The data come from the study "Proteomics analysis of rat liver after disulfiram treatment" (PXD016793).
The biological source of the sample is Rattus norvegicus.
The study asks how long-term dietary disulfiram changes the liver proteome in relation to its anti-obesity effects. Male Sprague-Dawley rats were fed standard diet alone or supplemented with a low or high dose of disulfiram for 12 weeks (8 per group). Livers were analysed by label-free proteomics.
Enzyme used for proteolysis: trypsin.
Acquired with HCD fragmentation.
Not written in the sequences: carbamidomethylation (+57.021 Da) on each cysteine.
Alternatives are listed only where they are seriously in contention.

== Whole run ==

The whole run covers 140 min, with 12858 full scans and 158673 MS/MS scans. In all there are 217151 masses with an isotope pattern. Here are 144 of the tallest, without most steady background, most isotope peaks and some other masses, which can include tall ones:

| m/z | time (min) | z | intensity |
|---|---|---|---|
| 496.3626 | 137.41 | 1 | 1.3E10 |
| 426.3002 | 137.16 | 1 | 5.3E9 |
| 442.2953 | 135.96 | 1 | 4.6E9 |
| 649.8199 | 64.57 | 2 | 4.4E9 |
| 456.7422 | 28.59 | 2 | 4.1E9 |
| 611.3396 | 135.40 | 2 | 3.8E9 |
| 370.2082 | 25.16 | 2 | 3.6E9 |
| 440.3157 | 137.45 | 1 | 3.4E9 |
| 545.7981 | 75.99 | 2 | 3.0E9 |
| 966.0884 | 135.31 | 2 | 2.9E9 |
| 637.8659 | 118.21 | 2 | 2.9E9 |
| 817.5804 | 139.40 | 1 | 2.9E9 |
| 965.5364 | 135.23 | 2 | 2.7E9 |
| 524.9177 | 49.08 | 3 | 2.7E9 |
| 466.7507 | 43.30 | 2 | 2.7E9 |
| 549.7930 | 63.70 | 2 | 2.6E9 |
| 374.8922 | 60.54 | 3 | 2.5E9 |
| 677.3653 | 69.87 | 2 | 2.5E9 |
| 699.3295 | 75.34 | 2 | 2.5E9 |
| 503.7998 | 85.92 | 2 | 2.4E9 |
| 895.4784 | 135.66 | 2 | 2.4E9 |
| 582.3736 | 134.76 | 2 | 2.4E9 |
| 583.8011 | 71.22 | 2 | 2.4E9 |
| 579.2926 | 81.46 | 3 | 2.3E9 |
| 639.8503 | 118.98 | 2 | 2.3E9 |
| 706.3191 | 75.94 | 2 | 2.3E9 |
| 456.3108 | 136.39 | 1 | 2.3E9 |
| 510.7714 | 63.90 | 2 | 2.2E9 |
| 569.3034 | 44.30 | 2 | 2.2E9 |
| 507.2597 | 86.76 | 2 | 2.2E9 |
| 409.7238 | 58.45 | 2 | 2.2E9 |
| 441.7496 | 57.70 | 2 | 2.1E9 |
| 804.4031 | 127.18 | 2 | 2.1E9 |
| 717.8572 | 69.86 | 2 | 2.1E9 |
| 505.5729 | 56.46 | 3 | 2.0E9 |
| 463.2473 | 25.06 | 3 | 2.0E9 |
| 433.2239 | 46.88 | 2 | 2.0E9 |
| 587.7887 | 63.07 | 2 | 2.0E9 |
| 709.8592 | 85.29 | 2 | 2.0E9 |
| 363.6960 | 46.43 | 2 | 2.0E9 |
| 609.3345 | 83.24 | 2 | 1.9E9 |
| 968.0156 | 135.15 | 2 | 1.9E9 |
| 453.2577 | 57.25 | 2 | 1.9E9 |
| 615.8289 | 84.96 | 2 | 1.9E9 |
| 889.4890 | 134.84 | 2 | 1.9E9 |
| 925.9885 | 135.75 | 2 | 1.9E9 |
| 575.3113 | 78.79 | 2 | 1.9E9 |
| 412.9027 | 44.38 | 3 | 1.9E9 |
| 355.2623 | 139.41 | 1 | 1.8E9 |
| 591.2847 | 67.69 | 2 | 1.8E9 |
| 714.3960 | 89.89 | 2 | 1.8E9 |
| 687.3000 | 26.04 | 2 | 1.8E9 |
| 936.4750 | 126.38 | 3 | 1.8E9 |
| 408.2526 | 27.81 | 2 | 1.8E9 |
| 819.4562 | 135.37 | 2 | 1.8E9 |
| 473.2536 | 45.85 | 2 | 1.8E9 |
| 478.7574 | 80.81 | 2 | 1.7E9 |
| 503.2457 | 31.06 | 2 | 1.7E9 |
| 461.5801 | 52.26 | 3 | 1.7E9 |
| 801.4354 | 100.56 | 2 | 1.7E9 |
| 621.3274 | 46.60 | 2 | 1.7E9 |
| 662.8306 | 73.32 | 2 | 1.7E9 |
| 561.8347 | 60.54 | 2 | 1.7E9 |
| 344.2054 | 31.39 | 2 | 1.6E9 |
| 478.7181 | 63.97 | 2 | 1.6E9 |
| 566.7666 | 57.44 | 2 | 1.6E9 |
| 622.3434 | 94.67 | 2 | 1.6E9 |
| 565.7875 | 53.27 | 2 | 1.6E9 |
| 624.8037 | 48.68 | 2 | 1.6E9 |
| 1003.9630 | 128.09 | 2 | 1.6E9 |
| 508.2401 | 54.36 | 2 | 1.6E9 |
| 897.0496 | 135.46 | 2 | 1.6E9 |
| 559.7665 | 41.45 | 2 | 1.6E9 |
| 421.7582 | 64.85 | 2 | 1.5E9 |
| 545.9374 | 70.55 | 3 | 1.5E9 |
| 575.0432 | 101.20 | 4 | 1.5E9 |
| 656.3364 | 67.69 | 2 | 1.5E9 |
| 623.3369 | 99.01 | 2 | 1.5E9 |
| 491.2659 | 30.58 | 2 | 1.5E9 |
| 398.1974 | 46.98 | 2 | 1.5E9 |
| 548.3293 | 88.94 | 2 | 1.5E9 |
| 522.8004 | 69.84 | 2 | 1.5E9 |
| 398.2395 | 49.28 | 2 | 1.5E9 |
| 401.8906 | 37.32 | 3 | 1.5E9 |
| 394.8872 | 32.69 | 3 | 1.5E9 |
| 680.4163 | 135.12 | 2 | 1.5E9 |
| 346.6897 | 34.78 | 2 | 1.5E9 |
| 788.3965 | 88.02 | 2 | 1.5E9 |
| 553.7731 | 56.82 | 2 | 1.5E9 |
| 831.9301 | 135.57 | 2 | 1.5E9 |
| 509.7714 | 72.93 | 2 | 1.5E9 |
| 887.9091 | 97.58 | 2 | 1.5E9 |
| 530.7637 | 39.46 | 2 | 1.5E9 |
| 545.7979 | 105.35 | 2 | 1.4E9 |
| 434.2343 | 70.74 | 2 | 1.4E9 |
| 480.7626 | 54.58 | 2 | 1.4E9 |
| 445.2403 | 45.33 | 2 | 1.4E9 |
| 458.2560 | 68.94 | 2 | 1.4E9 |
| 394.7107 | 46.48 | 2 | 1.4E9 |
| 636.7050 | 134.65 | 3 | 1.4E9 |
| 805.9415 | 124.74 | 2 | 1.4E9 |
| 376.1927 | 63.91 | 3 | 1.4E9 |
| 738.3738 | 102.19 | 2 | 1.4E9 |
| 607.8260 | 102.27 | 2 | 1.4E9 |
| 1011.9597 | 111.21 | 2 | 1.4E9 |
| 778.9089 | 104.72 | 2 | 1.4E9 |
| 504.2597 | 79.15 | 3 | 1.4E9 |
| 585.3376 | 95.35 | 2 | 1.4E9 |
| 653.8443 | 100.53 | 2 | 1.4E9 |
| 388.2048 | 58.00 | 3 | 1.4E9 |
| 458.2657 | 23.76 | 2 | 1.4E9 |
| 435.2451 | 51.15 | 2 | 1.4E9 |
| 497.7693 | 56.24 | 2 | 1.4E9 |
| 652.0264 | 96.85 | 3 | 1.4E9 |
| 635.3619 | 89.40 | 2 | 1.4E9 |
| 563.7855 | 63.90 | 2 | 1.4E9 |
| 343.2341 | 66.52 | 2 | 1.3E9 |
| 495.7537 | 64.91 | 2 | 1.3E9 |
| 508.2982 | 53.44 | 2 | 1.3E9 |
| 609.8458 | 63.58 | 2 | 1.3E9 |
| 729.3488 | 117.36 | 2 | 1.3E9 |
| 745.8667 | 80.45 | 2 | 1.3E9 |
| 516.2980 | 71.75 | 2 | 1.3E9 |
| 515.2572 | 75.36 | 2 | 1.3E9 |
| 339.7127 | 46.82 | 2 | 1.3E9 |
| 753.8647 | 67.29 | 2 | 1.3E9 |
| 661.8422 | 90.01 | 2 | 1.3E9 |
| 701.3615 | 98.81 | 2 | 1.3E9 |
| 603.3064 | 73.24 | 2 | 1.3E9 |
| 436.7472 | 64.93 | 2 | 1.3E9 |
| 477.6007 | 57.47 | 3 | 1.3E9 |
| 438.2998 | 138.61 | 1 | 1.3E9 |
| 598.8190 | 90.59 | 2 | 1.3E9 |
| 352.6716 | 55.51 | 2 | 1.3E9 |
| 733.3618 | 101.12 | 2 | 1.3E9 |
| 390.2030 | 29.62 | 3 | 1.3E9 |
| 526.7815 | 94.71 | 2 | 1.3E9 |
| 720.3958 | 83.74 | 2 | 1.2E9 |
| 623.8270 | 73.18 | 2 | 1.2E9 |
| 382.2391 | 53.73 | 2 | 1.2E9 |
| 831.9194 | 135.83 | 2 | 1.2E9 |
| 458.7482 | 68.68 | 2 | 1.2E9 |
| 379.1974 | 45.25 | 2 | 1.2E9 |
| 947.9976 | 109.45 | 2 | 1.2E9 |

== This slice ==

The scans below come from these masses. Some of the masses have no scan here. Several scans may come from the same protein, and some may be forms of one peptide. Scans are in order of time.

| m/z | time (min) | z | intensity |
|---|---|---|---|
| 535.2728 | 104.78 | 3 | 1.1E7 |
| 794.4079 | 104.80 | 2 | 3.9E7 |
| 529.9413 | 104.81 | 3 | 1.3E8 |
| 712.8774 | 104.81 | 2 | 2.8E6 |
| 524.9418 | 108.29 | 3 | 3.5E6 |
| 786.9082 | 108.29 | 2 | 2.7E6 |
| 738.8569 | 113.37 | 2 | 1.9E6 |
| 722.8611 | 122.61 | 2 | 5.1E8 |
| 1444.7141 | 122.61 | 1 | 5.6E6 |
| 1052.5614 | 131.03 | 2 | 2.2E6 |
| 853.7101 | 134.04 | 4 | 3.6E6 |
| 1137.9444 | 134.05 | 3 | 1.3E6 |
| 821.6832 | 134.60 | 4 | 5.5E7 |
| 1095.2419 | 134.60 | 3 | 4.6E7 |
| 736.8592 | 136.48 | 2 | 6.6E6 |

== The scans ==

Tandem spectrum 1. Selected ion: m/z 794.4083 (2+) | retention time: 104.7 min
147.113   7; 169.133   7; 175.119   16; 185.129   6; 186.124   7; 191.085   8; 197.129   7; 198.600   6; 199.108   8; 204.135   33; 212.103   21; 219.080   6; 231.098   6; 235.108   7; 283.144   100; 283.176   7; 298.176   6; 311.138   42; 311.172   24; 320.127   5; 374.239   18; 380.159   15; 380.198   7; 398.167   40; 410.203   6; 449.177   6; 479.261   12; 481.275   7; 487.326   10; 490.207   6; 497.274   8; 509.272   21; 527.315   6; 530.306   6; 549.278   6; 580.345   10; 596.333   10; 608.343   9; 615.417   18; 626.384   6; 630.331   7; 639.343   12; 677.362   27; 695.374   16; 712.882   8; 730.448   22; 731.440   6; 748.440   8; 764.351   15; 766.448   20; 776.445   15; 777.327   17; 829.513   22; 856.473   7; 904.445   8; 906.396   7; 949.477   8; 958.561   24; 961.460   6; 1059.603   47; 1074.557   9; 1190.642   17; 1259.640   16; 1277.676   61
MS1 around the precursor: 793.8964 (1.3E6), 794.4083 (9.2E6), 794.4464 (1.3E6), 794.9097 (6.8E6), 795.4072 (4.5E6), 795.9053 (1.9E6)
Candidates:
* YFSMTEVDKLGIGK, confident, 99%
From: Arginase-1 (Arg1, P07824)
Peak labels: 283.144 a2; 1277.676 y12; 1059.603 y10; 311.138 b2; 398.167 b3; 204.135 y2; 958.561 y9; 730.448 y7; 829.513 y8; 615.417 y6; 374.239 y4; 1190.642 y11; 380.159 b3-H2O; 639.343 y12^2; 487.326 y5; 191.085 internal SM-CO; 712.882 y13^2; 147.113 y1; 186.124 y2-H2O; 235.108 internal FS; 630.331 y12-H2O^2; 530.306 y10^2; 219.080 internal SM; 231.098 internal TE; 320.127 internal SMT

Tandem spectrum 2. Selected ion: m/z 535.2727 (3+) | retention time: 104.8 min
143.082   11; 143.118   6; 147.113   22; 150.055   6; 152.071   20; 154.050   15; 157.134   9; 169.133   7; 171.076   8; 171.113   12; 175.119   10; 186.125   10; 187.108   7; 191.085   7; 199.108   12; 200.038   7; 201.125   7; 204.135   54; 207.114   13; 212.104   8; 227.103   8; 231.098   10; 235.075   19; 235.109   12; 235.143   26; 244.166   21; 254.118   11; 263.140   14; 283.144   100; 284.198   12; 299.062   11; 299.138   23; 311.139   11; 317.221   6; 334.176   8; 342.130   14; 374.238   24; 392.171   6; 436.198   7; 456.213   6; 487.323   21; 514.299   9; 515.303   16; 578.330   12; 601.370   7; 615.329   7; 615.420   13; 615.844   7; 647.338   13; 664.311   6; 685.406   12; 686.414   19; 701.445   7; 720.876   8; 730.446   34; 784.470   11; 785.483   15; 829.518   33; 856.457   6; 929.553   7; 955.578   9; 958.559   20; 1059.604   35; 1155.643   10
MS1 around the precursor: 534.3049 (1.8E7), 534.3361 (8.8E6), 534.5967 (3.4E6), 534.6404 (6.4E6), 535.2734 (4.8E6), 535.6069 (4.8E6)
Relative to scan 1, this peptide measures about 15.99 Da heavier. The peaks in common include scan 1's y2, y4, y5, y6, y7, y8, y9 and y10. Shifted by that mass, divided by the ion's charge: scan 1's y12^2 to 647.338, y13^2 to 720.876.
Candidates:
* YFSM[Oxidation]TEVDKLGIGK, confident, 99%
From: Arginase-1 (Arg1, P07824)
Peak labels: 283.144 a2; 204.135 y2; 1059.604 y10; 730.446 y7; 829.518 y8; 374.238 y4; 147.113 y1; 487.323 y5; 244.166 y5^2; 958.559 y9; 235.075 internal SM[Oxidation]; 207.114 internal FS-CO; 647.338 y12^2; 615.420 y6; 284.198 internal LGI; 171.113 internal LG; 235.109 internal FS; 311.139 b2; 186.125 y2-H2O; 231.098 internal TE; 720.876 y13^2; 187.108 y2-NH3; 143.118 internal LG-CO; 317.221 y3

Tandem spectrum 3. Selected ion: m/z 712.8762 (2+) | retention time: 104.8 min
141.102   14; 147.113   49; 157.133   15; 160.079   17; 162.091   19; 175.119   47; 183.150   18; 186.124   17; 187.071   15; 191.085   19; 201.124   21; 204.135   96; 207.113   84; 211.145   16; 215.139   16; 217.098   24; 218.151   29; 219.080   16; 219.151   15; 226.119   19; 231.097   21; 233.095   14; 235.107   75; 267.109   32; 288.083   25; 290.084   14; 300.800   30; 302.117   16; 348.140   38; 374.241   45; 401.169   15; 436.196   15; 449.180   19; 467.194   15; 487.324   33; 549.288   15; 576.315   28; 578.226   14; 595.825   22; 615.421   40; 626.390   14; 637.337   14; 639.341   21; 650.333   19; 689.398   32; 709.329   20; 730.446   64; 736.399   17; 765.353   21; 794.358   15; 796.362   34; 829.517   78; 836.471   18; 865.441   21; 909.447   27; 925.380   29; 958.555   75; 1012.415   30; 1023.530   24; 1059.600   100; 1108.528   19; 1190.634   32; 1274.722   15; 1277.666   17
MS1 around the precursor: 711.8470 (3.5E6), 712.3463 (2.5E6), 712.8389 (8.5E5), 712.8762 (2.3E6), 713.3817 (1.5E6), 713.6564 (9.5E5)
Compared with scan 1, this peptide measures about 163.06 Da lighter. The two peak together, so the shorter may have broken off the longer in the ion source. Shared peaks include that scan's y6, y7, y8, y9, y10, y11, y12 and y12^2. Shifted by that mass: scan 1's b3 to 235.107 (b2 here).
Candidates:
* FSMTEVDKLGIGK, confident, 99%
From: Arginase-1 (Arg1, P07824)
Peak labels: 1059.600 y10; 204.135 y2; 207.113 a2; 829.517 y8; 235.107 b2; 958.555 y9; 730.446 y7; 147.113 y1; 374.241 y4; 615.421 y6; 348.140 b3-H2O; 487.324 y5; 1190.634 y11; 217.098 b2-H2O; 595.825 y11^2; 639.341 y12^2; 231.097 internal TE; 191.085 internal SM-CO; 449.180 b4-H2O; 1108.528 b10; 186.124 y2-H2O; 1277.666 y12; 219.080 internal SM; 467.194 b4; 578.226 b5-H2O; 233.095 internal MT

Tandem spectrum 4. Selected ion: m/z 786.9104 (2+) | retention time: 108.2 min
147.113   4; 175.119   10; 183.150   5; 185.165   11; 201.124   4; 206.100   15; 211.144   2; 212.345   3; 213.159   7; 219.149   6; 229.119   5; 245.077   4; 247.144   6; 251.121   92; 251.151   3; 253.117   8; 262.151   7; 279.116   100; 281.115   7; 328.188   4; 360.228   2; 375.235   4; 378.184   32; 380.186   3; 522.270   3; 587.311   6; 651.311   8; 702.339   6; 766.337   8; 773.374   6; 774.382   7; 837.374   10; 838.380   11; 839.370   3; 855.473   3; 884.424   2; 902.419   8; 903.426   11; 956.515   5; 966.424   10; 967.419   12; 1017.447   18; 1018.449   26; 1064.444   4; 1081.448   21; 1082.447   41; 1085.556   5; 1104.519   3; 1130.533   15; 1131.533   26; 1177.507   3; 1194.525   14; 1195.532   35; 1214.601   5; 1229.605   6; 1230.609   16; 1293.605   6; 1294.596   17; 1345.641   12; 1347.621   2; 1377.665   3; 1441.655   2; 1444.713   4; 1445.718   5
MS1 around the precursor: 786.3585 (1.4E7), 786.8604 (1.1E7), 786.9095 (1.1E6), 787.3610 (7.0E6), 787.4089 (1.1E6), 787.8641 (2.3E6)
Candidates:
* KVMEETFSYLLGR, fairly confident, 90%
From: Arginase-1 (Arg1, P07824)
Peak labels: 1345.641 y11; 175.119 y1; 1085.556 y9; 1214.601 y10; 1445.718 y12 iso1; 956.515 y8; 1444.713 y12; 855.473 y7; 211.144 b2-NH3

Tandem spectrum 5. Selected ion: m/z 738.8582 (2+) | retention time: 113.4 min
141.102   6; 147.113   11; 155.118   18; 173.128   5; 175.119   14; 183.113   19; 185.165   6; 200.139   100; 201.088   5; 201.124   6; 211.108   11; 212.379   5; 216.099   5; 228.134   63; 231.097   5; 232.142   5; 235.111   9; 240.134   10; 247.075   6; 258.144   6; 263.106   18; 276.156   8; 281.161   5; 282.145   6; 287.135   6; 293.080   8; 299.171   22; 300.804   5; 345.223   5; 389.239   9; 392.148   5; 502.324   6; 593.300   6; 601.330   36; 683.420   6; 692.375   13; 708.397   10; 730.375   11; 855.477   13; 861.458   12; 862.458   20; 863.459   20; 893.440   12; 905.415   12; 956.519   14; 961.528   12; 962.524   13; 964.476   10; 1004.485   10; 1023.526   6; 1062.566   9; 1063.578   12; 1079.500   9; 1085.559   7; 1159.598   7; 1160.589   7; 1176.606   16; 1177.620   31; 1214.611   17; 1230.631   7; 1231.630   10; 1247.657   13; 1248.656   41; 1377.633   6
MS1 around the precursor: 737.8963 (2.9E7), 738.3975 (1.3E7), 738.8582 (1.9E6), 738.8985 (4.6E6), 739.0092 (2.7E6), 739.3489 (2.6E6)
Candidates:
* VM[Dioxidation]EETFSYLLGR, tentative, 40%
* something else, tentative, 60%
From: Arginase-1 (Arg1, P07824), if the peptide is right
Peak labels: 263.106 b2; 1214.611 y10; 956.519 y8; 175.119 y1; 855.477 y7; 708.397 y6; 235.111 a2; 1085.559 y9; 1377.633 y11; 392.148 b3; 345.223 y3; 232.142 y2

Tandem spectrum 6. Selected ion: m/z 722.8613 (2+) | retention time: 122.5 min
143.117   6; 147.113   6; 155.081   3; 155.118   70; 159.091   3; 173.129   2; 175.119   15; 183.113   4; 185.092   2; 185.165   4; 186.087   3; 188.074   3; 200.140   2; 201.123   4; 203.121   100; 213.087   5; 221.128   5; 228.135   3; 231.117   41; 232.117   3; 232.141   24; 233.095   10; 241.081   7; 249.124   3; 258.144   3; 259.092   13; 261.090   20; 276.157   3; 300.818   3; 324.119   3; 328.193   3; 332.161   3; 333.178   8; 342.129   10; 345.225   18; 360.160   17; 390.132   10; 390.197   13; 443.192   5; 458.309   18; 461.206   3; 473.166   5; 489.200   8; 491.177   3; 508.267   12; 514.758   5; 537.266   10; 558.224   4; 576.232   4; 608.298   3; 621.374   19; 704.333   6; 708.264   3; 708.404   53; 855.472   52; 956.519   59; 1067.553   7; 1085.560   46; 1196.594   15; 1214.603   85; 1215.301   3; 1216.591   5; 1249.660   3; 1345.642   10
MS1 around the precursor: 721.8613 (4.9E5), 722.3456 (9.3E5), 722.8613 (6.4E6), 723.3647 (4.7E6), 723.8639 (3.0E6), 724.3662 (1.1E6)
Relative to scan 4, the neutral mass is about 128.10 Da lighter. Shared peaks include that scan's y1, y7, y8, y9, y10 and y11.
Candidates:
* VMEETFSYLLGR, confident, 99%
From: Arginase-1 (Arg1, P07824)
Peak labels: 203.121 a2; 1214.603 y10; 956.519 y8; 708.404 y6; 855.472 y7; 1085.560 y9; 231.117 b2; 232.141 y2; 261.090 internal ME; 621.374 y5; 345.225 y3; 458.309 y4; 360.160 b3; 1196.594 y10-H2O; 175.119 y1; 259.092 internal EE; 390.132 internal MEE; 233.095 internal ME-CO; 1345.642 y11; 489.200 b4; 1067.553 y9-H2O; 241.081 internal EE-H2O; 221.128 internal TF-CO; 332.161 a3; 249.124 internal TF; 491.177 internal MEET; 461.206 a4

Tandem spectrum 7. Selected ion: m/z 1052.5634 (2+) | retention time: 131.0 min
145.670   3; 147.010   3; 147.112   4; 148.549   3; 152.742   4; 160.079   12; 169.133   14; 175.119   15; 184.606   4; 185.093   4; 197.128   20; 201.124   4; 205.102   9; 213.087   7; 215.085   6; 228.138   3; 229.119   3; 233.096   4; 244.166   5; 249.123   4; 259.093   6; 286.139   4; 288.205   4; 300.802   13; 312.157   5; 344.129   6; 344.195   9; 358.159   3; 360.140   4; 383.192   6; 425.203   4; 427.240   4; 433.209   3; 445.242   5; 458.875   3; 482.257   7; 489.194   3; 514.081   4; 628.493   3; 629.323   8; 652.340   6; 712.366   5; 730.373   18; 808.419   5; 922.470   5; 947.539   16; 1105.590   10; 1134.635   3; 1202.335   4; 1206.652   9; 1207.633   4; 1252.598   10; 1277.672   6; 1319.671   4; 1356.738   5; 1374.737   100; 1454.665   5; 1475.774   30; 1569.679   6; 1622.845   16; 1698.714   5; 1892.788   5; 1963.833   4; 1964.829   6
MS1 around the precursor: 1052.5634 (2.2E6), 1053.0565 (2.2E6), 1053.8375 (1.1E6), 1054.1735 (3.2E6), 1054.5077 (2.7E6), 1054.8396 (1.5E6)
Candidates:
* GLDPVFTPATGTPVVGGLSYR, confident, 99%
From: Arginase-1 (Arg1, P07824)
Peak labels: 1374.737 y14; 1475.774 y15; 197.128 internal PV; 730.373 b7; 947.539 y9; 1622.845 y16; 175.119 y1; 169.133 internal PV-CO; 1105.590 y11; 344.195 internal PVF; 1206.652 y12; 629.323 b6; 213.087 internal DP; 482.257 b5; 383.192 b4; 652.340 y6; 1277.672 y13; 312.157 internal DPV; 445.242 internal PVFT; 712.366 b7-H2O; 1356.738 y14-H2O; 249.123 internal FT; 201.124 internal LS; 286.139 b3; 185.093 internal DP-CO; 229.119 internal LD

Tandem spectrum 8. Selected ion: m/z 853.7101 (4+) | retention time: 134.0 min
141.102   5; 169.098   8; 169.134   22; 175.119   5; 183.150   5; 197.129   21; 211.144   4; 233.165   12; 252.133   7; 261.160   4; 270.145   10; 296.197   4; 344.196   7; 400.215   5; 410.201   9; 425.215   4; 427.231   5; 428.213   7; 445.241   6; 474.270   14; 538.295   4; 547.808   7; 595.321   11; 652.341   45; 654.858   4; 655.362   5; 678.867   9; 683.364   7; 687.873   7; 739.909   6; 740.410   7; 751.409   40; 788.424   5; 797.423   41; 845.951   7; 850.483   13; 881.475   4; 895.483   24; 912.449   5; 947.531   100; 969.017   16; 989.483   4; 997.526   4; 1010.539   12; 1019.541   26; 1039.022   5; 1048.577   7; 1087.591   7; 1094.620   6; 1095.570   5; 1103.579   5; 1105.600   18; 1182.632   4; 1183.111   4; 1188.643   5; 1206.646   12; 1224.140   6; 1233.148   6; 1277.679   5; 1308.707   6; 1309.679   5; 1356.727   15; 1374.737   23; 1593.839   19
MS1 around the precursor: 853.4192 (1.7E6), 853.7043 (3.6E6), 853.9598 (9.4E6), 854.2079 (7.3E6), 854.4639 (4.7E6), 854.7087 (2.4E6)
Against scan 7, this peptide measures about 1307.70 Da heavier. Recurring here: that scan's y1, y6, y9, y11, y12, y13 and y14. Shifted by that mass: scan 7's b3 to 1593.839 (b14 here).
Candidates:
* KRPIHLSFDVDGLDPVFTPATGTPVVGGLSYR, confident, 99%
From: Arginase-1 (Arg1, P07824)
Peak labels: 947.531 y9; 652.341 y6; 797.423 b14^2; 751.409 y7; 1019.541 b18^2; 895.483 b16^2; 1374.737 y14; 169.134 internal PV-CO; 197.129 internal PV; 1593.839 b14; 1105.600 y11; 969.017 b17^2; 1356.727 y14-H2O; 474.270 y9^2; 850.483 y8; 1010.539 b18-H2O^2; 1206.646 y12; 595.321 y5; 270.145 internal TPA; 678.867 y14-H2O^2; 169.098 internal PA; 845.951 b15^2; 1048.577 y10; 740.410 b13^2 iso1; 687.873 y14^2; 683.364 b12^2; 428.213 internal PATGT; 252.133 internal TPA-H2O; 344.196 internal PVF; 547.808 b9^2; 1087.591 y11-H2O; 739.909 b13^2; 1308.707 b11; 1233.148 b23^2; 1094.620 b9; 445.241 internal PVFT; 1224.140 b23-H2O^2; 1277.679 y13; 1188.643 y12-H2O; 655.362 b11^2 iso1; 175.119 y1; 141.102 internal PA-CO; 788.424 b14-H2O^2; 183.150 internal PI-CO; 1103.579 b20^2; 425.215 y3; 654.858 b11^2; 296.197 internal PVV; 211.144 internal PI; 538.295 y4

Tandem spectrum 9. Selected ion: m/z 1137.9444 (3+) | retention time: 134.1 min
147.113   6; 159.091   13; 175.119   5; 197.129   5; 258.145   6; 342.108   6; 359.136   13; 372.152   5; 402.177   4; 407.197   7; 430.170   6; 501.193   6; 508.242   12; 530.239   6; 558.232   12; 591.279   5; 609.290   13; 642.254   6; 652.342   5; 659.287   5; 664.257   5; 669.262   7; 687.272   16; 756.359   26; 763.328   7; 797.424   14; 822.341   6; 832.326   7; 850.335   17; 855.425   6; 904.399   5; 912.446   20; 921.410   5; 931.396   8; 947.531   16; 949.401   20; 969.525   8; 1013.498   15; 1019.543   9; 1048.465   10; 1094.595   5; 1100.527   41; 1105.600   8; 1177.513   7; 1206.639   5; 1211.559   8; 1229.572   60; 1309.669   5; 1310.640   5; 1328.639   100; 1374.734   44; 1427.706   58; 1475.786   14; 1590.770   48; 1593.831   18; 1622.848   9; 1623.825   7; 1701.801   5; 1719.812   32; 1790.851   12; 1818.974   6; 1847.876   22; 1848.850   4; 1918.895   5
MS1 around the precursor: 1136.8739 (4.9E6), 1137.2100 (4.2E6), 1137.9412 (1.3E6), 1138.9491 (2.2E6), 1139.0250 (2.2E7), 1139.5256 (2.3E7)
The same neutral mass as scan 8, in a different charge state and at about the same time. The peaks in common include scan 8's b14^2, b18^2, y1, y6, y9, y11, y12 and y14.
Candidates:
* KRPIHLSFDVDGLDPVFTPATGTPVVGGLSYR, fairly confident, 90%
From: Arginase-1 (Arg1, P07824)
Peak labels: 1374.734 y14; 1593.831 b14; 947.531 y9; 797.424 b14^2; 1475.786 y15; 1019.543 b18^2; 1622.848 y16; 1105.600 y11; 1818.974 y18; 1206.639 y12; 652.342 y6; 175.119 y1

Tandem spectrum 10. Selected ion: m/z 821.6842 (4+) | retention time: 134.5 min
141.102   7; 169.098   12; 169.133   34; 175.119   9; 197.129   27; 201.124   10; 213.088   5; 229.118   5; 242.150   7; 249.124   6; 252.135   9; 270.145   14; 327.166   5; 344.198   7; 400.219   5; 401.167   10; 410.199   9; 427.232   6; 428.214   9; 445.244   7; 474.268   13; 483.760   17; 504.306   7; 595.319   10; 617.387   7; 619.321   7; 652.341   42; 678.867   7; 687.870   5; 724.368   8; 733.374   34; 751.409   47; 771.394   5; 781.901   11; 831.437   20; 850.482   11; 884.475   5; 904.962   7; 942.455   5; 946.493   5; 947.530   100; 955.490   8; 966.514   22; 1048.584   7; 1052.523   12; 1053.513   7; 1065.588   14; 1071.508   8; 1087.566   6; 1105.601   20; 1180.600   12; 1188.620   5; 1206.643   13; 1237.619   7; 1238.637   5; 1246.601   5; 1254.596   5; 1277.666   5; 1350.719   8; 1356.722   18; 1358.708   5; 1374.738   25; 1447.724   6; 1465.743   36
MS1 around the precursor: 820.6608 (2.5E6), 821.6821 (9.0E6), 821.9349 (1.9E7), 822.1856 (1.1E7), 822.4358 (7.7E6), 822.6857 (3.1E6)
Relative to scan 8, this peptide measures about 128.10 Da lighter. Shared peaks include scan 8's y9, y9^2, y10, y11, y12, y13, y14 and y14^2. Moved by the same mass, divided by the ion's charge: that scan's b9 to 966.514 (b8 here), b9^2 to 483.760 (b8^2 here), b11 to 1180.600 (b10 here), b12^2 to 619.321 (b11^2 here), b14 to 1465.743 (b13 here).
Candidates:
* RPIHLSFDVDGLDPVFTPATGTPVVGGLSYR, confident, 99%
From: Arginase-1 (Arg1, P07824)
Peak labels: 947.530 y9; 751.409 y7; 652.341 y6; 1465.743 b13; 733.374 b13^2; 169.133 internal PV-CO; 197.129 internal PV; 1374.738 y14; 966.514 b8; 1105.601 y11; 831.437 b15^2; 1356.722 y14-H2O; 483.760 b8^2; 1065.588 b9; 270.145 internal TPA; 474.268 y9^2; 1206.643 y12; 1180.600 b10; 169.098 internal PA; 850.482 y8; 781.901 b14^2; 595.319 y5; 201.124 internal LS; 401.167 internal DGLD; 428.214 internal PATGT; 252.135 internal TPA-H2O; 175.119 y1; 1350.719 b12; 724.368 b13-H2O^2; 955.490 b17^2; 1048.584 y10; 344.198 b6-NH3^2; 504.306 b4; 678.867 y14-H2O^2; 617.387 b5; 141.102 internal PA-CO; 619.321 b11^2; 445.244 internal PVFT; 1237.619 b11; 904.962 b16^2; 1447.724 b13-H2O; 249.124 internal FT; 1277.666 y13; 327.166 internal PATG; 1188.620 y12-H2O; 229.118 internal LD; 687.870 y14^2; 946.493 b17-H2O^2; 213.088 internal DP

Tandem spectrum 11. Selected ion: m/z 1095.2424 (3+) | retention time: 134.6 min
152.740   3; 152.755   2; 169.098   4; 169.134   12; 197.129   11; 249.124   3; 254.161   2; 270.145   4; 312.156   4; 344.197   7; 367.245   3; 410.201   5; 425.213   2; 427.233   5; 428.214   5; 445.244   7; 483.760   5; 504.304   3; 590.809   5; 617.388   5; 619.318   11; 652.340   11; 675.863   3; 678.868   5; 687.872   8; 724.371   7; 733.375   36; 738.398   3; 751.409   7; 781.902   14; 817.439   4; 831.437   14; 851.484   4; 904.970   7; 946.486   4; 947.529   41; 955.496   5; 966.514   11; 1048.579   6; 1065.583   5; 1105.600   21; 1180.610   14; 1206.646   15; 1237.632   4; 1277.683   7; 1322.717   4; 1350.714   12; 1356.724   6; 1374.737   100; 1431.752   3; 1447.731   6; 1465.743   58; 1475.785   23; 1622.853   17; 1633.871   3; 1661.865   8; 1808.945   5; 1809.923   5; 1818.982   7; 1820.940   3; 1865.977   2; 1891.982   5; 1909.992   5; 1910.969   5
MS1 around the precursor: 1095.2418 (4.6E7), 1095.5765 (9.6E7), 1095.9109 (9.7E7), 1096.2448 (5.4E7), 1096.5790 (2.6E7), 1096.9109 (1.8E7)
The same neutral mass as scan 10, at another charge and at about the same time. Shared peaks include that scan's y7, y9, y10, y11, y12, y13, y14 and y14^2.
Candidates:
* RPIHLSFDVDGLDPVFTPATGTPVVGGLSYR, confident, 99%
From: Arginase-1 (Arg1, P07824)
Peak labels: 1374.737 y14; 1465.743 b13; 947.529 y9; 733.375 b13^2; 1475.785 y15; 1105.600 y11; 1622.853 y16; 1206.646 y12; 781.902 b14^2; 831.437 b15^2; 1180.610 b10; 1350.714 b12; 169.134 internal PV-CO; 966.514 b8; 197.129 internal PV; 619.318 b11^2; 652.340 y6; 687.872 y14^2; 1661.865 b15; 1277.683 y13; 904.970 b16^2; 1818.982 y18; 724.371 b13-H2O^2; 344.197 b6-NH3^2; 751.409 y7; 445.244 internal PVFT; 1447.731 b13-H2O; 1048.579 y10; 1356.724 y14-H2O; 617.388 b5; 1909.992 b17; 428.214 internal PATGT; 955.496 b17^2; 678.868 y14-H2O^2; 1065.583 b9; 483.760 b8^2; 1891.982 b17-H2O; 1808.945 b16; 590.809 b10^2; 1237.632 b11; 270.145 internal TPA; 946.486 b17-H2O^2; 312.156 internal DPV; 1322.717 a12; 169.098 internal PA; 851.484 b7; 504.304 b4; 249.124 internal FT; 738.398 y15^2; 367.245 b3; 1633.871 a15; 675.863 b12^2; 254.161 b2; 425.213 y3

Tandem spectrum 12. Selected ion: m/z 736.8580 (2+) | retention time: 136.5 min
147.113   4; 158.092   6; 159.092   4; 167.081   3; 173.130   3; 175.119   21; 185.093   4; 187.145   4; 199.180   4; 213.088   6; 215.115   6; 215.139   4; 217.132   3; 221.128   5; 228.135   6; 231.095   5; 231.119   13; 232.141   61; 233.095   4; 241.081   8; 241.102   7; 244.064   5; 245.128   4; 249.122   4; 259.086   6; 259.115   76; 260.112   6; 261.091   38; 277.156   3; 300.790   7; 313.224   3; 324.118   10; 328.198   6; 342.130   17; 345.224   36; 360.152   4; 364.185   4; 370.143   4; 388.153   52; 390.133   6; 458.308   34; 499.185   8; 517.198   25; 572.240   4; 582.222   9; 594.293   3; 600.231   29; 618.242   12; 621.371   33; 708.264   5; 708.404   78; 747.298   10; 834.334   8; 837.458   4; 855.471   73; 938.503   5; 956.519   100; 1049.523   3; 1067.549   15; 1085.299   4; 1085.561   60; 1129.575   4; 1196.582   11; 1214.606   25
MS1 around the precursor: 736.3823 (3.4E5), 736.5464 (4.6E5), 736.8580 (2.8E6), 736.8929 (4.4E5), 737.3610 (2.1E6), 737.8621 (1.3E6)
Against scan 6, the neutral mass is about 27.99 Da heavier. The peaks in common include scan 6's y3, y4, y5, y6, y7, y8, y9 and y10. Shifted by that mass: that scan's b3 to 388.153, b4 to 517.198.
Candidates:
* [Formyl]-VMEETFSYLLGR, fairly confident, 85%
* something else, doubtful, 15%
From: Arginase-1 (Arg1, P07824)
Peak labels: 956.519 y8; 708.404 y6; 855.471 y7; 232.141 y2; 1085.561 y9; 388.153 b3; 261.091 internal ME; 345.224 y3; 458.308 y4; 621.371 y5; 600.231 b5-H2O; 517.198 b4; 1214.606 y10; 175.119 y1; 1067.549 y9-H2O; 231.119 a2; 618.242 b5; 747.298 b6-H2O; 499.185 b4-H2O; 834.334 b7-H2O; 241.102 b2-H2O; 158.092 y1-NH3; 390.133 internal MEE; 215.115 y2-NH3; 328.198 y3-NH3; 938.503 y8-H2O; 221.128 internal TF-CO; 233.095 internal ME-CO; 837.458 y7-H2O; 249.122 internal TF; 364.185 internal SYL; 370.143 b3-H2O; 277.156 internal YL

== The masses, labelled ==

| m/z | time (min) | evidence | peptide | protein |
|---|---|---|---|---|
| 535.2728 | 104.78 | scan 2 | YFSM[Oxidation]TEVDKLGIGK | Arg1 |
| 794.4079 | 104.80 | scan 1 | YFSMTEVDKLGIGK | Arg1 |
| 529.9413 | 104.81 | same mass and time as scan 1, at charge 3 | YFSMTEVDKLGIGK | Arg1 |
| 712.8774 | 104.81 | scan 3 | FSMTEVDKLGIGK | Arg1 |
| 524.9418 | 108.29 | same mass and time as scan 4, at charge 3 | KVMEETFSYLLGR | Arg1 |
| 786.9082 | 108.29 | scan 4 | KVMEETFSYLLGR | Arg1 |
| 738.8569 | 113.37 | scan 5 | VM[Dioxidation]EETFSYLLGR (only a guess) | Arg1, if the peptide is right |
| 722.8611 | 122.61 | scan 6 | VMEETFSYLLGR | Arg1 |
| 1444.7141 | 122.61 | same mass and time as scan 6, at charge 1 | VMEETFSYLLGR | Arg1 |
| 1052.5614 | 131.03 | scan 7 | GLDPVFTPATGTPVVGGLSYR | Arg1 |
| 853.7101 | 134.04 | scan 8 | KRPIHLSFDVDGLDPVFTPATGTPVVGGLSYR | Arg1 |
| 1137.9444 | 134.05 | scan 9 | KRPIHLSFDVDGLDPVFTPATGTPVVGGLSYR | Arg1 |
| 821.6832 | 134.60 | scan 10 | RPIHLSFDVDGLDPVFTPATGTPVVGGLSYR | Arg1 |
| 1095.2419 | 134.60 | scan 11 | RPIHLSFDVDGLDPVFTPATGTPVVGGLSYR | Arg1 |
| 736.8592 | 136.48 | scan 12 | [Formyl]-VMEETFSYLLGR | Arg1 |

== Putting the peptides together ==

- Scans 1, 2, 3, 4, 6, 7, 8, 9, 10, 11 and 12: 7 peptides of Arginase-1 (Arg1, P07824). These scans cover residues 197-222 and 224-255 of its 323 residues. Scan 5 may belong here too.